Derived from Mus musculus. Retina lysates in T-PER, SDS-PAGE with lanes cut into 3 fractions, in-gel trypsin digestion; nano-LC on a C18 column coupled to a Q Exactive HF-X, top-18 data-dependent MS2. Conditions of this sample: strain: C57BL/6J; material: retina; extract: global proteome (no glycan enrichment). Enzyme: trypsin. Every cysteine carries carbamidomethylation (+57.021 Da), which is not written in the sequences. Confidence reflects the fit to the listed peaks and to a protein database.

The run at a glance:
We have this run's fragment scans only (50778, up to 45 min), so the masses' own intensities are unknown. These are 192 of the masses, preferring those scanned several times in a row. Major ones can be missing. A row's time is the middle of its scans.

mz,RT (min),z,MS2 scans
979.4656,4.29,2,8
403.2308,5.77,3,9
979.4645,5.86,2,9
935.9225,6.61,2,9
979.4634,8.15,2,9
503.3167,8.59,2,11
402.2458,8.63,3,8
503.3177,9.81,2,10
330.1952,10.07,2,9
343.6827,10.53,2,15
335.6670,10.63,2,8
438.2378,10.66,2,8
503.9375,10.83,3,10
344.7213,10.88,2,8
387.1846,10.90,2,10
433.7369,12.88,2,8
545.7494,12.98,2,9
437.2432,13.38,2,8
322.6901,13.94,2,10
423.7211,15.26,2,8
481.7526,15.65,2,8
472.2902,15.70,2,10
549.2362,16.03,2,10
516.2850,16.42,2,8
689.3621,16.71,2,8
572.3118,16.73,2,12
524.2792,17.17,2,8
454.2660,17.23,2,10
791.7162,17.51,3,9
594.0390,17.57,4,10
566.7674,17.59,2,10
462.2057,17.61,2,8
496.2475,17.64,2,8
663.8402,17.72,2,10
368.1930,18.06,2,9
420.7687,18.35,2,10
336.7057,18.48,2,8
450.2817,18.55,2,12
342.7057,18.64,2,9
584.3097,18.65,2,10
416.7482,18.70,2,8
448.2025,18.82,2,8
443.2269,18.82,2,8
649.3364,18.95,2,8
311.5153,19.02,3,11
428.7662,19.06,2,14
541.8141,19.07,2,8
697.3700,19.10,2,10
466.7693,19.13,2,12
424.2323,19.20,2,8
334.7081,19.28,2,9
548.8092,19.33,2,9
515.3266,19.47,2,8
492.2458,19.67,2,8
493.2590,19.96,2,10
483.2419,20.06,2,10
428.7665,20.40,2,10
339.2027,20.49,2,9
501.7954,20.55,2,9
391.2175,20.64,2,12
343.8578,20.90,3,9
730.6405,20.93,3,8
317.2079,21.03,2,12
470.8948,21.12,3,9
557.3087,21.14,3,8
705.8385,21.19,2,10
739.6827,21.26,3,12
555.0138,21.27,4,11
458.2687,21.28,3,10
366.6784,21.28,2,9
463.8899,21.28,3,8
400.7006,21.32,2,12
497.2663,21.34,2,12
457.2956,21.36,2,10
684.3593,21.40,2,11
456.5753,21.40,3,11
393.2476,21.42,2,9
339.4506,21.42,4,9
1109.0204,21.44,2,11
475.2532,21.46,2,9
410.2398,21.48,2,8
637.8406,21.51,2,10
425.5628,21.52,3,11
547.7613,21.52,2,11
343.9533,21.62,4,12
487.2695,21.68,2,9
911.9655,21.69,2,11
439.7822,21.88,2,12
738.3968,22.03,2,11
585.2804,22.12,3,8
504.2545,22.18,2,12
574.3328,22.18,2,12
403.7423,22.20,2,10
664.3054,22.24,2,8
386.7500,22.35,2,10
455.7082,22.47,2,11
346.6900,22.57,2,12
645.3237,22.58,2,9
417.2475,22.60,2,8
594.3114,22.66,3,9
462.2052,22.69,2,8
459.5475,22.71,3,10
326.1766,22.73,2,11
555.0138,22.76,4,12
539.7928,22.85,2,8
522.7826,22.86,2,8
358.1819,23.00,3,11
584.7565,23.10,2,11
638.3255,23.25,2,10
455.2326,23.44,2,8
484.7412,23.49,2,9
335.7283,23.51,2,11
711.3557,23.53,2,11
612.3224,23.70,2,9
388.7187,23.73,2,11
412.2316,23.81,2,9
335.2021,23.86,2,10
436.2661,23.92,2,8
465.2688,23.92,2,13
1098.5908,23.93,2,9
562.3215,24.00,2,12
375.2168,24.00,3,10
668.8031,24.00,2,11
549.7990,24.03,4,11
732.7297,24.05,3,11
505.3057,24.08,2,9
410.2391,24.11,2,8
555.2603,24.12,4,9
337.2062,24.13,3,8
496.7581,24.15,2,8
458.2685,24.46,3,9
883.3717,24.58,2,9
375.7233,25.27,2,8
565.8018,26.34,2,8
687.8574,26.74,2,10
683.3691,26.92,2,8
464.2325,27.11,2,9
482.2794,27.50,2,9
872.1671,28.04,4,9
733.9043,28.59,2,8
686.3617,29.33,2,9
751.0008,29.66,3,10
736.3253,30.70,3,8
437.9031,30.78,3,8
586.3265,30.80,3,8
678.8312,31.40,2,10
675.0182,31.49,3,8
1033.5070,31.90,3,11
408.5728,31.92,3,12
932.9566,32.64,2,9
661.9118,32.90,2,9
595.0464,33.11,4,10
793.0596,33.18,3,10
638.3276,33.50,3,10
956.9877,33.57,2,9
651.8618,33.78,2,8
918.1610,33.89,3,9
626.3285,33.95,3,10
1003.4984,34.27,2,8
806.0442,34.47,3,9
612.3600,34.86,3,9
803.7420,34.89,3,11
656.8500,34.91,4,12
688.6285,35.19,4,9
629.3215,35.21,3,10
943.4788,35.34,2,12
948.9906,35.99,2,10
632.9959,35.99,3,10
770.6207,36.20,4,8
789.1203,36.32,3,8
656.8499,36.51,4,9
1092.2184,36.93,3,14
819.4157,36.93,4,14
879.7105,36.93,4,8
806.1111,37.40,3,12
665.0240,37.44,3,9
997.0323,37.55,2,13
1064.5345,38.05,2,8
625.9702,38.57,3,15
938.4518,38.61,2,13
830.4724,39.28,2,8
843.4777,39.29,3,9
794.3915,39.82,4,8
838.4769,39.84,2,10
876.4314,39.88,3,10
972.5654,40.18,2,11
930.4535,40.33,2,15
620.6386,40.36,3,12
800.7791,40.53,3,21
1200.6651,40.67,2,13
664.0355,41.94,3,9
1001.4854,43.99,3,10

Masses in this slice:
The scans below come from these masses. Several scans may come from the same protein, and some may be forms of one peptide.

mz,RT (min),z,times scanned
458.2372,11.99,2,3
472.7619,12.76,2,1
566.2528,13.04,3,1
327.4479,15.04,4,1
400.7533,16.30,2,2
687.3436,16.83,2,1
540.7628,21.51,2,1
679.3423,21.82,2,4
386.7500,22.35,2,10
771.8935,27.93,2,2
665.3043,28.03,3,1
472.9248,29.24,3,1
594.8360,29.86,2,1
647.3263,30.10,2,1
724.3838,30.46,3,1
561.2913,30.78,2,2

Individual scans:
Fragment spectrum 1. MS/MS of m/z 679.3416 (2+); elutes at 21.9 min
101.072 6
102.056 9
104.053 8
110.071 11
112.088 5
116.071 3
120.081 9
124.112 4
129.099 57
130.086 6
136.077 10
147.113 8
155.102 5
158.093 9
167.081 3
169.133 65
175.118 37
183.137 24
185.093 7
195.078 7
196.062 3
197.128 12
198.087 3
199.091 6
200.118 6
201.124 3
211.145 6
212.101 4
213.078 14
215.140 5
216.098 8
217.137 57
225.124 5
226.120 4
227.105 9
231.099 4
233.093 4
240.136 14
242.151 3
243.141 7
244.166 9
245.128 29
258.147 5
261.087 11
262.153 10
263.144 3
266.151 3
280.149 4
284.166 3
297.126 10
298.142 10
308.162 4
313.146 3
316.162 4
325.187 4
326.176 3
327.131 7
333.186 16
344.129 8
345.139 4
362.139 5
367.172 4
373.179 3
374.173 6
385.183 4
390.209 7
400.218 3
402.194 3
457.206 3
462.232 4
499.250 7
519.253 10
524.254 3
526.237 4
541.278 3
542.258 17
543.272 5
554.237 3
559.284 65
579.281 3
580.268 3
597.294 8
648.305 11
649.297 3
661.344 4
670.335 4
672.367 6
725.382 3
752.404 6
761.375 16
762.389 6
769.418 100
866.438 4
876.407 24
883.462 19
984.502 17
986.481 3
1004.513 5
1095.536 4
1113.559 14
Call: LMETNPIPEASR
Confidence in the match: almost certain, 99%
Source protein: Potassium voltage-gated channel subfamily B member 1 (Kcnb1, Q03717)
Assignments: y7 769.418 | y5 559.284 | a2 217.137 | y1 175.118 | b2 245.128 | y8 883.462 | y5-17 542.258 | y9 984.502 | y3 333.186 | y10 1113.559 | y2 262.153 | internal PEA 298.142 | imm E 102.056 | y1-17 158.093 | internal TN 216.098 | internal MET-18 344.129 | imm M 104.053 | internal ETN-18 327.131 | b3 374.173 | y6 672.367 | internal PI 211.145 | y7-17 752.404 | internal MET 362.139 | imm R-17 112.088 | y8-17 866.438 | internal ET 231.099 | y10-18 1095.536 | y4 462.232 | internal NP 212.101 | internal ETN 345.139 | y3-17 316.162 | precursor-18^2 670.335 | internal NPI 325.187 | internal TN-18 198.087 | y5-18 541.278 | b4-18 457.206

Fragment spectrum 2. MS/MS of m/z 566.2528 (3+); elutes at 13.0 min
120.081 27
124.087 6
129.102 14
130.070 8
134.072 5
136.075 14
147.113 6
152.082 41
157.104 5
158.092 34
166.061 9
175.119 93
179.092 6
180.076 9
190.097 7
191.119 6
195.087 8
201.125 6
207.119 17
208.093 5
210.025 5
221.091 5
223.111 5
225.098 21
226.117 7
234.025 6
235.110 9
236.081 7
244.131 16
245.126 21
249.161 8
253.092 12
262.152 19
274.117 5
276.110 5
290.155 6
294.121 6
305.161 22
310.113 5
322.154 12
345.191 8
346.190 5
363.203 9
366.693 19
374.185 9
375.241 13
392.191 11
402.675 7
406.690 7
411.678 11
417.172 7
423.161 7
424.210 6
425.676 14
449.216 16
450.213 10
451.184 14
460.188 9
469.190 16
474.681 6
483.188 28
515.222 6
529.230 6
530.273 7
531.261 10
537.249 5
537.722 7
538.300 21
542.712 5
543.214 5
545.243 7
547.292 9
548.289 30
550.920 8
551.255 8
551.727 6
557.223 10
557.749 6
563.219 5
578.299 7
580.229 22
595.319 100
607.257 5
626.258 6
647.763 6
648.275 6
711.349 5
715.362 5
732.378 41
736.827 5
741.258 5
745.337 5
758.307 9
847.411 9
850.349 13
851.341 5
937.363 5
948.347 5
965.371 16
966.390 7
Call: QDIM(ox)SQMDLQGASEK
Confidence in the match: less likely, 15%
Competing matches: QDIMSQM(ox)DLQGASEK (less likely, 10%)
The peaks do not settle the modification site.
Source protein: Outer dynein arm-docking complex subunit 4 (Odad4, Q9D4B2), if the peptide is right
Assignments under the best match: y7 732.378 | y7^2 366.693 | b8 965.371 | y1-18 129.102 | b7 850.349 | y8 847.411 | y2-17^2 130.070 | y10-17^2 545.243 | y1 147.113 | y8^2 424.210 | y7-17 715.362 | b8-17 948.347

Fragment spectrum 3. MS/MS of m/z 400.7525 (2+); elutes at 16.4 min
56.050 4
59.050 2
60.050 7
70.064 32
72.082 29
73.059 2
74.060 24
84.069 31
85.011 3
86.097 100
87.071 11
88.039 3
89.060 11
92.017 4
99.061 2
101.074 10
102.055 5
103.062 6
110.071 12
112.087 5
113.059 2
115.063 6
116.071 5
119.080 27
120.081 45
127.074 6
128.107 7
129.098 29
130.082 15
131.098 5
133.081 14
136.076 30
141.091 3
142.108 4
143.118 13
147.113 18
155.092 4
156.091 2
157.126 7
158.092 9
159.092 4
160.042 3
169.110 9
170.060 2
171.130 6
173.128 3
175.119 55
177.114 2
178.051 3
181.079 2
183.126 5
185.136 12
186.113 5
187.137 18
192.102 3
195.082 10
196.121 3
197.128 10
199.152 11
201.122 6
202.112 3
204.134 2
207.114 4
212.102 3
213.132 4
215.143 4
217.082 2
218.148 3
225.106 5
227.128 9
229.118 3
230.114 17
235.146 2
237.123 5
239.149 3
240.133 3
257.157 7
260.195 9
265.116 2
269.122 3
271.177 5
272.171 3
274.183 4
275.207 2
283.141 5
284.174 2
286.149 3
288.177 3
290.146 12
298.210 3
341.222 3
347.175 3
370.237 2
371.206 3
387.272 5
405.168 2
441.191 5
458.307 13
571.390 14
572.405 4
Call: TQIAIVR
Confidence in the match: almost certain, 99%
Source protein: Exportin-5 (Xpo5, Q924C1)
Assignments: imm L/I 86.097 | y1 175.119 | imm V 72.082 | a1 74.060 | b2 230.114 | y5 571.390 | y4 458.307 | y1-17 158.092 | y2-17 257.157 | imm R-17 112.087 | y3 387.272 | y2 274.183 | b2-18 212.102 | internal IAI 298.210 | y3-17 370.237

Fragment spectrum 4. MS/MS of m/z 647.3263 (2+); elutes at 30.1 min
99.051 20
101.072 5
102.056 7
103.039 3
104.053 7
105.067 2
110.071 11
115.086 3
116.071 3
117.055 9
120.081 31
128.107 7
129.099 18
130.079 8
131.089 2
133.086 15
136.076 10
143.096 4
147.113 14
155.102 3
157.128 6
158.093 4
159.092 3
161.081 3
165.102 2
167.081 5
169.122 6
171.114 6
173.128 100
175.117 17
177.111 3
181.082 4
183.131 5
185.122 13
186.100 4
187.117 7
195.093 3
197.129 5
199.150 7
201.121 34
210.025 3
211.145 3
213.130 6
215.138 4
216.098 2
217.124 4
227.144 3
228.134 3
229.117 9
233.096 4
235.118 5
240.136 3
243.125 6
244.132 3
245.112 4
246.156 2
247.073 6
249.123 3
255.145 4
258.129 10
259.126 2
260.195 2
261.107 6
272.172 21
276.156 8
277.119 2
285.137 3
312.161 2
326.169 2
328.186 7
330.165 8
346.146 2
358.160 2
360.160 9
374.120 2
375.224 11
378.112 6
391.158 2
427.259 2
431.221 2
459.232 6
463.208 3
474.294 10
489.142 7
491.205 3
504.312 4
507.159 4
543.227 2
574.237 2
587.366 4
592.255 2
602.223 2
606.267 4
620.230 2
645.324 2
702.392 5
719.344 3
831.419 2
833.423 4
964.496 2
Call: SIEMMDIVVEK
Confidence in the match: almost certain, 99%
Source protein: Potassium voltage-gated channel subfamily B member 1 (Kcnb1, Q03717)
Assignments: a2 173.128 | b2 201.121 | y1 147.113 | y3 375.224 | y4 474.294 | internal MDI 360.160 | b3 330.165 | y2 276.156 | imm E 102.056 | imm M 104.053 | internal DIV 328.186 | y6 702.392 | internal EMMD 507.159 | y5 587.366 | y2-17 259.126 | b5 592.255 | y8 964.496 | b5-18 574.237 | b3-18 312.161

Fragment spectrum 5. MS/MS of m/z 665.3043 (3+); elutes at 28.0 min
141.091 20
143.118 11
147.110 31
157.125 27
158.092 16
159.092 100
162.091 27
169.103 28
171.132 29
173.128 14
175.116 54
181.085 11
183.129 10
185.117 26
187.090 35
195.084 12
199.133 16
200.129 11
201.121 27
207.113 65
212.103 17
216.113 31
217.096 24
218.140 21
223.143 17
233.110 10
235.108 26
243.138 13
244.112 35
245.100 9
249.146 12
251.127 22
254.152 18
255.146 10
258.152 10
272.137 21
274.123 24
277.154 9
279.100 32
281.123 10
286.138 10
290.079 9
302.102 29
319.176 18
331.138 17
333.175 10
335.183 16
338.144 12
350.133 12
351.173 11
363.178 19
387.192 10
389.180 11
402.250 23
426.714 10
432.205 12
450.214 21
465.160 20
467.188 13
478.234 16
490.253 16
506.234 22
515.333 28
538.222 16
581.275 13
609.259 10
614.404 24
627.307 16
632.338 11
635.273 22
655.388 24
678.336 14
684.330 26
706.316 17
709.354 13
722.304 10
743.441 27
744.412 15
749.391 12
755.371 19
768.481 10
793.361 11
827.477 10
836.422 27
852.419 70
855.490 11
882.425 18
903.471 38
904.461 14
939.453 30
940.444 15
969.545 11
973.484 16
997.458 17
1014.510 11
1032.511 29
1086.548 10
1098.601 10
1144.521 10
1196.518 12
Call: FSGWYDADLSPAGHE(me)EAK
Confidence in the match: less likely, 20%
Competing matches: FSGWYDADLSPAGHEE(me)AK (less likely, 20%)
The peaks do not settle the modification site.
Source protein: Phosphoglycerate mutase 1 (Pgam1, Q9DBJ1), if the peptide is right
Assignments under the best match: imm W 159.092 | y8 852.419 | a2 207.113 | y9 939.453 | y2-17 201.121 | b2 235.108 | y6 684.330 | b3-18 274.123 | b2-18 217.096 | internal PAGHE(me)E 635.273 | internal PAGHE(me) 506.234 | internal YDAD 465.160 | internal PAGH 363.178 | y7 755.371 | internal SGW 331.138 | y4 490.253 | y5 627.307 | internal GHE(me)E 467.188 | internal GHE(me) 338.144 | internal YDA 350.133 | y8^2 426.714

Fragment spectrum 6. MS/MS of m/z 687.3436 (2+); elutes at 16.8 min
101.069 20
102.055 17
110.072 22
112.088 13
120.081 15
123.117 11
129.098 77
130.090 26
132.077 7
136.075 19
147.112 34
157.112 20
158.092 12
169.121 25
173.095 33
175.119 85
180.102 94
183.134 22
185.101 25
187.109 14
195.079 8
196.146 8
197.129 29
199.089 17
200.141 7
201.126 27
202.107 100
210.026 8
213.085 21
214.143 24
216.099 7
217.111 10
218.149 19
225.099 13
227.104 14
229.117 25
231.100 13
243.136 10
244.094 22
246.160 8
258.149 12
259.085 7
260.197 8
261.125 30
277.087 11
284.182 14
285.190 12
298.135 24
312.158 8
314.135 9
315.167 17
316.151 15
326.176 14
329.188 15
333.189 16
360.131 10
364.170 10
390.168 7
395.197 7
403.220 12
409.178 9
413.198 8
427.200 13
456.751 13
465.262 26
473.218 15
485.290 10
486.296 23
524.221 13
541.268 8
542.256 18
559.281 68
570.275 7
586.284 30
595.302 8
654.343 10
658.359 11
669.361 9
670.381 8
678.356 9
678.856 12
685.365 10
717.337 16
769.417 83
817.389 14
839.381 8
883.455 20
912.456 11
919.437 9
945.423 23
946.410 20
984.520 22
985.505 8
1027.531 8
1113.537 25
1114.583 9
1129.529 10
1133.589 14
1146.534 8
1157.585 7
Compared with scan 1, the neutral mass is about 16.00 Da heavier. Recurring here: that scan's y1, y3, y5, y7, y8, y9 and y10. Shifted by that mass: scan 1's b2 to 261.125, b3 to 390.168.
Call: LM(ox)ETNPIPEASR
Confidence in the match: almost certain, 99%
Source protein: Potassium voltage-gated channel subfamily B member 1 (Kcnb1, Q03717)
Assignments: y1 175.119 | y7 769.417 | y5 559.281 | b2 261.125 | b2-64 197.129 | y10 1113.537 | y9 984.520 | y8 883.455 | y5-17 542.256 | imm E 102.055 | y3 333.189 | imm R-17 112.088 | y1-17 158.092 | b8 912.456 | y5-18 541.268 | b3 390.168

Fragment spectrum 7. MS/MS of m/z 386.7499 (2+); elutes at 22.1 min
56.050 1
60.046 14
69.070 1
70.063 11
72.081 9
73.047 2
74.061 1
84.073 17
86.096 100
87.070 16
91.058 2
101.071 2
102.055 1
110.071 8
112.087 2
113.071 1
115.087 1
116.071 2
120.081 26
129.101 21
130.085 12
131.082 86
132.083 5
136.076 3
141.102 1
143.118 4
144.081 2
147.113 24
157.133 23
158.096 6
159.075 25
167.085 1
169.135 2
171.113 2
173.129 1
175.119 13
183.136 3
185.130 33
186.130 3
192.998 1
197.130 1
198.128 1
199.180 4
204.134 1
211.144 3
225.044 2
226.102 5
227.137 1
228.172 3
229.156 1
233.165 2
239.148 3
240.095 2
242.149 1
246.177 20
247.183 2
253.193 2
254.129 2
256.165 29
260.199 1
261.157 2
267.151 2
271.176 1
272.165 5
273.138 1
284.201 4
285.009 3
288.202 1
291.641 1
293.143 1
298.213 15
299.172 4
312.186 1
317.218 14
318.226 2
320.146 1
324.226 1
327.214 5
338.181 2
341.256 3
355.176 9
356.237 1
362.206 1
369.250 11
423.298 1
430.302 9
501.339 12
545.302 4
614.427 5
Call: SALALAVK
Confidence in the match: almost certain, 99%
Source protein: Proteasome subunit alpha type-4 (Psma4, Q9R1P0)
Assignments: imm L/I 86.096 | a2 131.082 | internal AL 185.130 | internal ALA 256.165 | b2 159.075 | y1 147.113 | internal AL-28 157.133 | y1-18 129.101 | y2 246.177 | internal LAL 298.213 | y3 317.218 | imm S 60.046 | y1-17 130.085 | y5 501.339 | internal ALAL 369.250 | y4 430.302 | imm V 72.081 | b3 272.165 | y6 614.427 | internal AV-28 143.118 | y2-18 228.172 | internal AV 171.113 | y2-17 229.156

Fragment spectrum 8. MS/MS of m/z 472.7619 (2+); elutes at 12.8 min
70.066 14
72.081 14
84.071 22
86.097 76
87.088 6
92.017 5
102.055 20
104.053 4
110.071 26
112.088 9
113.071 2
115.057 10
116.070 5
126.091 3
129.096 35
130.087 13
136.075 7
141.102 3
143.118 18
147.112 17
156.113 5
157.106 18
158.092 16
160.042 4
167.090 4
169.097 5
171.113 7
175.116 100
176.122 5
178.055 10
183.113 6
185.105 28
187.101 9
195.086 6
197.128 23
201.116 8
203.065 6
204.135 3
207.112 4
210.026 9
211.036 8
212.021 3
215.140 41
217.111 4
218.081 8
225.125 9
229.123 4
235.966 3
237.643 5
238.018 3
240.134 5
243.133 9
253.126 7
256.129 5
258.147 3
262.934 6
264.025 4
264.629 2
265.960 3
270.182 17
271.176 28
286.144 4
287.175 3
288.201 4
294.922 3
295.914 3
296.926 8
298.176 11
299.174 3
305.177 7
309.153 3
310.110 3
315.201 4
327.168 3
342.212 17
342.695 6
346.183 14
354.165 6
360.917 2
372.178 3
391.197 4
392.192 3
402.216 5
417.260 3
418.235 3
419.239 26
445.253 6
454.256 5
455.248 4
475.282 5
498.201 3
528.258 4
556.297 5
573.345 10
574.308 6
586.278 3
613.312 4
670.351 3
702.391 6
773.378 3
Call: not identified

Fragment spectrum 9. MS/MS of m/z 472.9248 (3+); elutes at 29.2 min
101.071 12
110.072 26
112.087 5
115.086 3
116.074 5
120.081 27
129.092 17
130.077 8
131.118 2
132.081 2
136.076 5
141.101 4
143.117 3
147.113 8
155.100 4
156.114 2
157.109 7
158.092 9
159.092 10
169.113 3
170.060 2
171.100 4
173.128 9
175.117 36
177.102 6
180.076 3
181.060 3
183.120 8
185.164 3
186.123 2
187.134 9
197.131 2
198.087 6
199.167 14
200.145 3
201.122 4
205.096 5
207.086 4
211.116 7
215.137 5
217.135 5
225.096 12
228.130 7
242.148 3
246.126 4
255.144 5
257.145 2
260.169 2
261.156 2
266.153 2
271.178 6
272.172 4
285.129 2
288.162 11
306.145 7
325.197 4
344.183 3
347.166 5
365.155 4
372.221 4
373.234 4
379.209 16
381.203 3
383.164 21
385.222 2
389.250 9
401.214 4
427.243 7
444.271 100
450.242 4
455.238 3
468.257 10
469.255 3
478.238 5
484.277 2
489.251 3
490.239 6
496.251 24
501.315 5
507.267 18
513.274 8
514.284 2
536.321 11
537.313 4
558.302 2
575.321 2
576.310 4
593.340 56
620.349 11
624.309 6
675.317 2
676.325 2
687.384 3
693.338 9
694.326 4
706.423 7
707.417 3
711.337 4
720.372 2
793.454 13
Call: HSTGLQSLGFTLR
Confidence in the match: almost certain, 99%
Source protein: Potassium voltage-gated channel subfamily B member 1 (Kcnb1, Q03717) (or a close relative)
Assignments: y5 593.340 | y1 175.117 | imm F 120.081 | imm H 110.072 | b5 496.251 | b4 383.164 | y7 793.454 | b2 225.096 | imm Q 101.071 | y4 536.321 | a5 468.257 | y1-17 158.092 | y3 389.250 | b7-18 693.338 | y6 706.423 | internal GFT 306.145 | y1-18 157.109 | b6 624.309 | y2-17 271.178 | b5-18 478.238 | b7-18^2 347.166 | imm R-17 112.087 | b7 711.337 | b4-18 365.155 | b2-18 207.086 | y3-17 372.221 | y10-18^2 537.313 | y5-17 576.310 | y3-18^2 186.123

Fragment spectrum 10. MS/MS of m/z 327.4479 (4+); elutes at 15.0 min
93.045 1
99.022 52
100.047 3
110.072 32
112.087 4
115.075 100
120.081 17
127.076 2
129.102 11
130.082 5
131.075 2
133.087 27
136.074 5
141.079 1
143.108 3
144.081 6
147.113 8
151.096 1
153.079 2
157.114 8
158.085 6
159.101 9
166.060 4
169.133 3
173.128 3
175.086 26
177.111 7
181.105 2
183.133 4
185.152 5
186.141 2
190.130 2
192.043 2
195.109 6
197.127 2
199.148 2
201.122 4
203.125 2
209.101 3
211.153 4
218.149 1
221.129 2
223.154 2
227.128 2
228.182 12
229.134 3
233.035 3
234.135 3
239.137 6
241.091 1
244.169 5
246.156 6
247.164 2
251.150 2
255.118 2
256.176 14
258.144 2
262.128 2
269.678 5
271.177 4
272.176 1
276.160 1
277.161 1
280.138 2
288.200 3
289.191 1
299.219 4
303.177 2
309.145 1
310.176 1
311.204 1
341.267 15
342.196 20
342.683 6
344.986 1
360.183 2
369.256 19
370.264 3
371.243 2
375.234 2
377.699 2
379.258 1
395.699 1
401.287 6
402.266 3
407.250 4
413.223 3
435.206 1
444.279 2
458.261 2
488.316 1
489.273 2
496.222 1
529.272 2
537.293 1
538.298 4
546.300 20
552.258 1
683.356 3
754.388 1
Call: RVLIAAHGNSLR
Confidence in the match: almost certain, 99%
Source protein: Phosphoglycerate mutase 1 (Pgam1, Q9DBJ1) (or a close relative)
Assignments: imm H 110.072 | y5 546.300 | b3 369.256 | b2-17^2 120.081 | a3 341.267 | b2 256.176 | a2 228.182 | imm R-17 112.087 | y2-17 271.177 | y6 683.356 | y2 288.200 | y8^2 413.223 | y4 489.273 | y3 375.234 | b9-17^2 458.261 | internal AAH 280.138 | y7^2 377.699 | y5-17 529.272 | y7 754.388

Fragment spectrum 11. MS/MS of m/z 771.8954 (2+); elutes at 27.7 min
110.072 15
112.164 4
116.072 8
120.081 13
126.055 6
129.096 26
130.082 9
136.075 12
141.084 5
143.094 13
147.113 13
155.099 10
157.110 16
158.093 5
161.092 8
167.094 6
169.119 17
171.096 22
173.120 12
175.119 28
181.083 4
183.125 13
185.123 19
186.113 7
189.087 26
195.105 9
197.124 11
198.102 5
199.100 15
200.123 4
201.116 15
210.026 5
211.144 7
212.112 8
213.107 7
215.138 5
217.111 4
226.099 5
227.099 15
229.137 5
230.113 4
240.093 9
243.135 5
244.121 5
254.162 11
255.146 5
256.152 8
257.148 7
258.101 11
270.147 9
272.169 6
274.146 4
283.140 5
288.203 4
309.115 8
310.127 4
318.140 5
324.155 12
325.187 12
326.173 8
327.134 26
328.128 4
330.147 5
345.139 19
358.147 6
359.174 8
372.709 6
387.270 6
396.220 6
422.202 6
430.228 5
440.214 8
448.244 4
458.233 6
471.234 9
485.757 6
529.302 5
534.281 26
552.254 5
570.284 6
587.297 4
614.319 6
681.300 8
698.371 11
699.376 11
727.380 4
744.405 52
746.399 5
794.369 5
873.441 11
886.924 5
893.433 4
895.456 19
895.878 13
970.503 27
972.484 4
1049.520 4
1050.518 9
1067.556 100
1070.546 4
Call: STSSLPPEPMEIVR
Confidence in the match: almost certain, 99%
Source protein: Potassium voltage-gated channel subfamily B member 1 (Kcnb1, Q03717)
Assignments: y9 1067.556 | y6 744.405 | y1 175.119 | y8 970.503 | y9^2 534.281 | b2 189.087 | b4-18 345.139 | y1-18 157.110 | internal PPE 324.155 | y7 873.441 | a2 161.092 | y3 387.270 | y8^2 485.757 | y1-17 158.093 | y6-17 727.380

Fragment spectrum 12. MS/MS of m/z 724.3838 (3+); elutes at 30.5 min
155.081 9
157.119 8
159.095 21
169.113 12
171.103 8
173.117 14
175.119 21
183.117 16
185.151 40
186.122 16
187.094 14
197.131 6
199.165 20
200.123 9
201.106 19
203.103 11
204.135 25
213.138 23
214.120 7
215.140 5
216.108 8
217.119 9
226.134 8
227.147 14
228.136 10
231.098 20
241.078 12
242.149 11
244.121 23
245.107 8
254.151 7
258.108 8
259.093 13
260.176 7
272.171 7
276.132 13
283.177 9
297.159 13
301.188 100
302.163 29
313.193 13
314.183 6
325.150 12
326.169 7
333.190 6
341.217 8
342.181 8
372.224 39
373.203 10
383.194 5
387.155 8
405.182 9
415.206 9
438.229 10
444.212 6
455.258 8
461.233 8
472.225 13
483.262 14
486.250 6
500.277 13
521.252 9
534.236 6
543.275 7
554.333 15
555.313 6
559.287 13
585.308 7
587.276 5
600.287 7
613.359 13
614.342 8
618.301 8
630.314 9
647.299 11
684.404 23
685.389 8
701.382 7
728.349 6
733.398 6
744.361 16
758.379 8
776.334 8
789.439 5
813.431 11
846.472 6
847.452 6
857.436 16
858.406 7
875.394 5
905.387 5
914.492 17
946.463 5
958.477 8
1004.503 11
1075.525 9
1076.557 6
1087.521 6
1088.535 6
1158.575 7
Call: LVQGGVFQEEAVTEALQAPGK
Confidence in the match: almost certain, 99%
Source protein: 5-oxoprolinase (Oplah, Q8K010)
Assignments: y3 301.188 | y4 372.224 | y2 204.135 | y7 684.404 | y9 914.492 | y2-18 186.122 | b6 554.333 | y5-17 483.262 | y6 613.359 | y5 500.277 | y8 813.431 | b5-17 438.229 | y3-18 283.177 | b3 341.217 | b5 455.258 | internal GGV 214.120 | b11 1158.575 | b10 1087.521

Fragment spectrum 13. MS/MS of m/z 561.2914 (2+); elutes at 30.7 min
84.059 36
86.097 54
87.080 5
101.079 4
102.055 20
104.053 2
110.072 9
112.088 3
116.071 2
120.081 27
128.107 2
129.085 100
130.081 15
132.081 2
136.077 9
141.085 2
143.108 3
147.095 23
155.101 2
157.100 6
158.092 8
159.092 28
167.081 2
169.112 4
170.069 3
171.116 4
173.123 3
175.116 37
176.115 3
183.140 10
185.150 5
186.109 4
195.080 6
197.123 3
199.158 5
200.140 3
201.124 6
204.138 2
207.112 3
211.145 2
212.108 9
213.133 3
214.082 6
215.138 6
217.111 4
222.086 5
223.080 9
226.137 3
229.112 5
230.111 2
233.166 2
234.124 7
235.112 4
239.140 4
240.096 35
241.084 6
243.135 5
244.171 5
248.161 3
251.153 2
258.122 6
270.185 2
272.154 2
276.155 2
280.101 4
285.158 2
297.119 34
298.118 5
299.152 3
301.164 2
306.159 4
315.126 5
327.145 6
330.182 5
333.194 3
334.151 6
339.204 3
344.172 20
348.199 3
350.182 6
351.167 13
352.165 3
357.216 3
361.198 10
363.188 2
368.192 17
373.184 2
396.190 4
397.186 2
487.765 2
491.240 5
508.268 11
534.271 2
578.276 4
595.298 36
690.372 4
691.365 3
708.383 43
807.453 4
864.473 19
Call: EQGVLSFWR
Confidence in the match: almost certain, 99%
Source protein: ADP/ATP translocase 2 (Slc25a5, P51881)
Assignments: imm L/I 86.097 | y5 708.383 | y1 175.116 | y4 595.298 | b2-18 240.096 | b3-18 297.119 | imm W 159.092 | imm F 120.081 | y2-17 344.172 | a1 102.055 | y7 864.473 | y3 508.268 | y2 361.198 | y1-17 158.092 | b2-17 241.084 | internal LS 201.124 | y3-17 491.240 | b3 315.126 | b4-18 396.190 | y5-18 690.372 | y6 807.453 | y4-17 578.276 | imm R-17 112.088 | internal GVLS 357.216 | a2 230.111 | y8-18^2 487.765 | internal QGV 285.158 | internal LSFW 534.271

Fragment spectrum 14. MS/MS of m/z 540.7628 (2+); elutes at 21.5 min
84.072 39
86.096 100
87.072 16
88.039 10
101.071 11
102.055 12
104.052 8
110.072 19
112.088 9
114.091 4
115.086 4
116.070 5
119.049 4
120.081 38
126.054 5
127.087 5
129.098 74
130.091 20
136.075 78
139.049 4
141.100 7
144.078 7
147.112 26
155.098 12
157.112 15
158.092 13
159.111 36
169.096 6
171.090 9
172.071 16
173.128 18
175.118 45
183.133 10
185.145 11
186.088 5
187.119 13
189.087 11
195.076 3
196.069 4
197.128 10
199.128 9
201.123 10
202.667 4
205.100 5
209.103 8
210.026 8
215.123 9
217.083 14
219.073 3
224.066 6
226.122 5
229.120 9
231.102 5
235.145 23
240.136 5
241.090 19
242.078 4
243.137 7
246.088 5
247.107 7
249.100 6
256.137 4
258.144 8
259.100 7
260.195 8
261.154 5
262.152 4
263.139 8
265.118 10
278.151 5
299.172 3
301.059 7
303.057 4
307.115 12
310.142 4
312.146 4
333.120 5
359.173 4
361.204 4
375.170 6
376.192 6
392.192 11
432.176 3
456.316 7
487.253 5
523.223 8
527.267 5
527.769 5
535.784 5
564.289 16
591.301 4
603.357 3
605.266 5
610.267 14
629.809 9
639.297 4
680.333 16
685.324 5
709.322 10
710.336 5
Call: NGSIVSMNMK
Confidence in the match: almost certain, 98%
Source protein: Potassium voltage-gated channel subfamily B member 1 (Kcnb1, Q03717)
Assignments: imm L/I 86.096 | y1 147.112 | b3-18 241.090 | b2 172.071 | y5 610.267 | y3 392.192 | y6 709.322 | imm M 104.052 | y4 523.223 | b3 259.100 | a2 144.078 | y3-17 375.170 | y2 278.151 | b3-17 242.078

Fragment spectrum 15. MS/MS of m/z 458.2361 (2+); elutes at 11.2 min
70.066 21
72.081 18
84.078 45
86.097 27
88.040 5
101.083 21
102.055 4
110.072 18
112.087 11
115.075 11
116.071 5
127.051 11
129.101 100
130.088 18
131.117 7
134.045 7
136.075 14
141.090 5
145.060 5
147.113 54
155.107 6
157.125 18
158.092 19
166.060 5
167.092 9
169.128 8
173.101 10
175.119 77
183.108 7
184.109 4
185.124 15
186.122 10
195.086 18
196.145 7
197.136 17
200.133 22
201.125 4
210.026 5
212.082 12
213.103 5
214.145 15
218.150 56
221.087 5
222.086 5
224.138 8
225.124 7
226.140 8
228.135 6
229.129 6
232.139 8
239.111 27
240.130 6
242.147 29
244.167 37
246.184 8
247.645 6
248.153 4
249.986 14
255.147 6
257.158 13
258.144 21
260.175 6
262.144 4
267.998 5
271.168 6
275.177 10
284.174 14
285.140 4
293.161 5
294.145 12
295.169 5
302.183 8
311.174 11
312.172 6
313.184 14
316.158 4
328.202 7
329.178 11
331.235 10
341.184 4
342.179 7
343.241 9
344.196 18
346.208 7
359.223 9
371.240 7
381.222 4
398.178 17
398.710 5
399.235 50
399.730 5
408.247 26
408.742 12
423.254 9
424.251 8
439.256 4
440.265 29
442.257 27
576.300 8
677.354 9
Call: THTTAASAR
Confidence in the match: highly likely, 90%
Source protein: Phenylalanine--tRNA ligase alpha subunit (Farsa, Q8C0C7)
Assignments: y1 175.119 | b2 239.111 | y1-17 158.092 | imm H 110.072 | imm R-17 112.087 | y7 677.354 | y6 576.300 | y2-17 229.129 | a3 312.172 | y8-18^2 398.710 | y3-17 316.158

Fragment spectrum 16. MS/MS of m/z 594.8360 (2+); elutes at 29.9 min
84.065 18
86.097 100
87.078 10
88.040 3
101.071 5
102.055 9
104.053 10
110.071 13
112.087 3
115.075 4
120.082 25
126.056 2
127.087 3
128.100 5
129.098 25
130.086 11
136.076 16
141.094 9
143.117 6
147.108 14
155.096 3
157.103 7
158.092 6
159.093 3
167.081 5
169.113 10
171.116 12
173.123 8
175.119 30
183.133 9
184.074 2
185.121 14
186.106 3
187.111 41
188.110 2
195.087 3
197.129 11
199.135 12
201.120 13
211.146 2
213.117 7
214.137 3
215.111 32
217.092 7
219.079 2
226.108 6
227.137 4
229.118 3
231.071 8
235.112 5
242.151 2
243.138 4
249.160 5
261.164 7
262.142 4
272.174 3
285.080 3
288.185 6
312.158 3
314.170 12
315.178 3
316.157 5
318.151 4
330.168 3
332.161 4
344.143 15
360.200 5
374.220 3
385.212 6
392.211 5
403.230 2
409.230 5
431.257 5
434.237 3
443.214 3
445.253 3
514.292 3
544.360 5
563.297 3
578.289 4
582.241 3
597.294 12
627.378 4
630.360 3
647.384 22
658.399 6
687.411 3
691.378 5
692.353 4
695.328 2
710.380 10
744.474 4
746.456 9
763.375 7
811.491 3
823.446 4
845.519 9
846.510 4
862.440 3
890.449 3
Call: DDIVVPVYLR
Confidence in the match: highly likely, 90%
Source protein: Ubiquitin carboxyl-terminal hydrolase 11 (Usp11, Q99K46)
Assignments: imm L/I 86.097 | y1 175.119 | y5 647.384 | imm Y 136.076 | b3 344.143 | y6 746.456 | y7 845.519 | y1-17 158.092 | y5-17 630.360 | b4 443.214 | y3-17 434.237 | a1 88.040 | imm R-17 112.087

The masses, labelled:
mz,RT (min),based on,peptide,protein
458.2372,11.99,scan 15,THTTAASAR,Farsa
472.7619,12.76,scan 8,not assigned,-
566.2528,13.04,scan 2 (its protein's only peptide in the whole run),QDIM(ox)SQMDLQGASEK (only a guess),"Odad4, if the peptide is right (rests on one peptide)"
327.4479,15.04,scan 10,RVLIAAHGNSLR,Pgam1 (or a close relative)
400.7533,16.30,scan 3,TQIAIVR,Xpo5
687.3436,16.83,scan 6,LM(ox)ETNPIPEASR,Kcnb1
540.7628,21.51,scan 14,NGSIVSMNMK,Kcnb1
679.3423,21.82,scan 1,LMETNPIPEASR,Kcnb1
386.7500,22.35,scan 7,SALALAVK,Psma4
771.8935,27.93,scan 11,STSSLPPEPMEIVR,Kcnb1
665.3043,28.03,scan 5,FSGWYDADLSPAGHE(me)EAK (only a guess),"Pgam1, if the peptide is right"
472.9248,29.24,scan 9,HSTGLQSLGFTLR,Kcnb1 (or a close relative)
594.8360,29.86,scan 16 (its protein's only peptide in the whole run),DDIVVPVYLR,Usp11 (rests on one peptide)
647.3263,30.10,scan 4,SIEMMDIVVEK,Kcnb1
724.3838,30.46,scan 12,LVQGGVFQEEAVTEALQAPGK,Oplah
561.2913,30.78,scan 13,EQGVLSFWR,Slc25a5

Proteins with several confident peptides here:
- Scans 1, 4, 6, 9, 11 and 14: 5 peptides of Potassium voltage-gated channel subfamily B member 1 (Kcnb1, Q03717). These scans cover residues 12-25, 313-325, 442-451, 457-467 and 637-648 of its 857 residues. 1 of the peptides could also come from a close relative.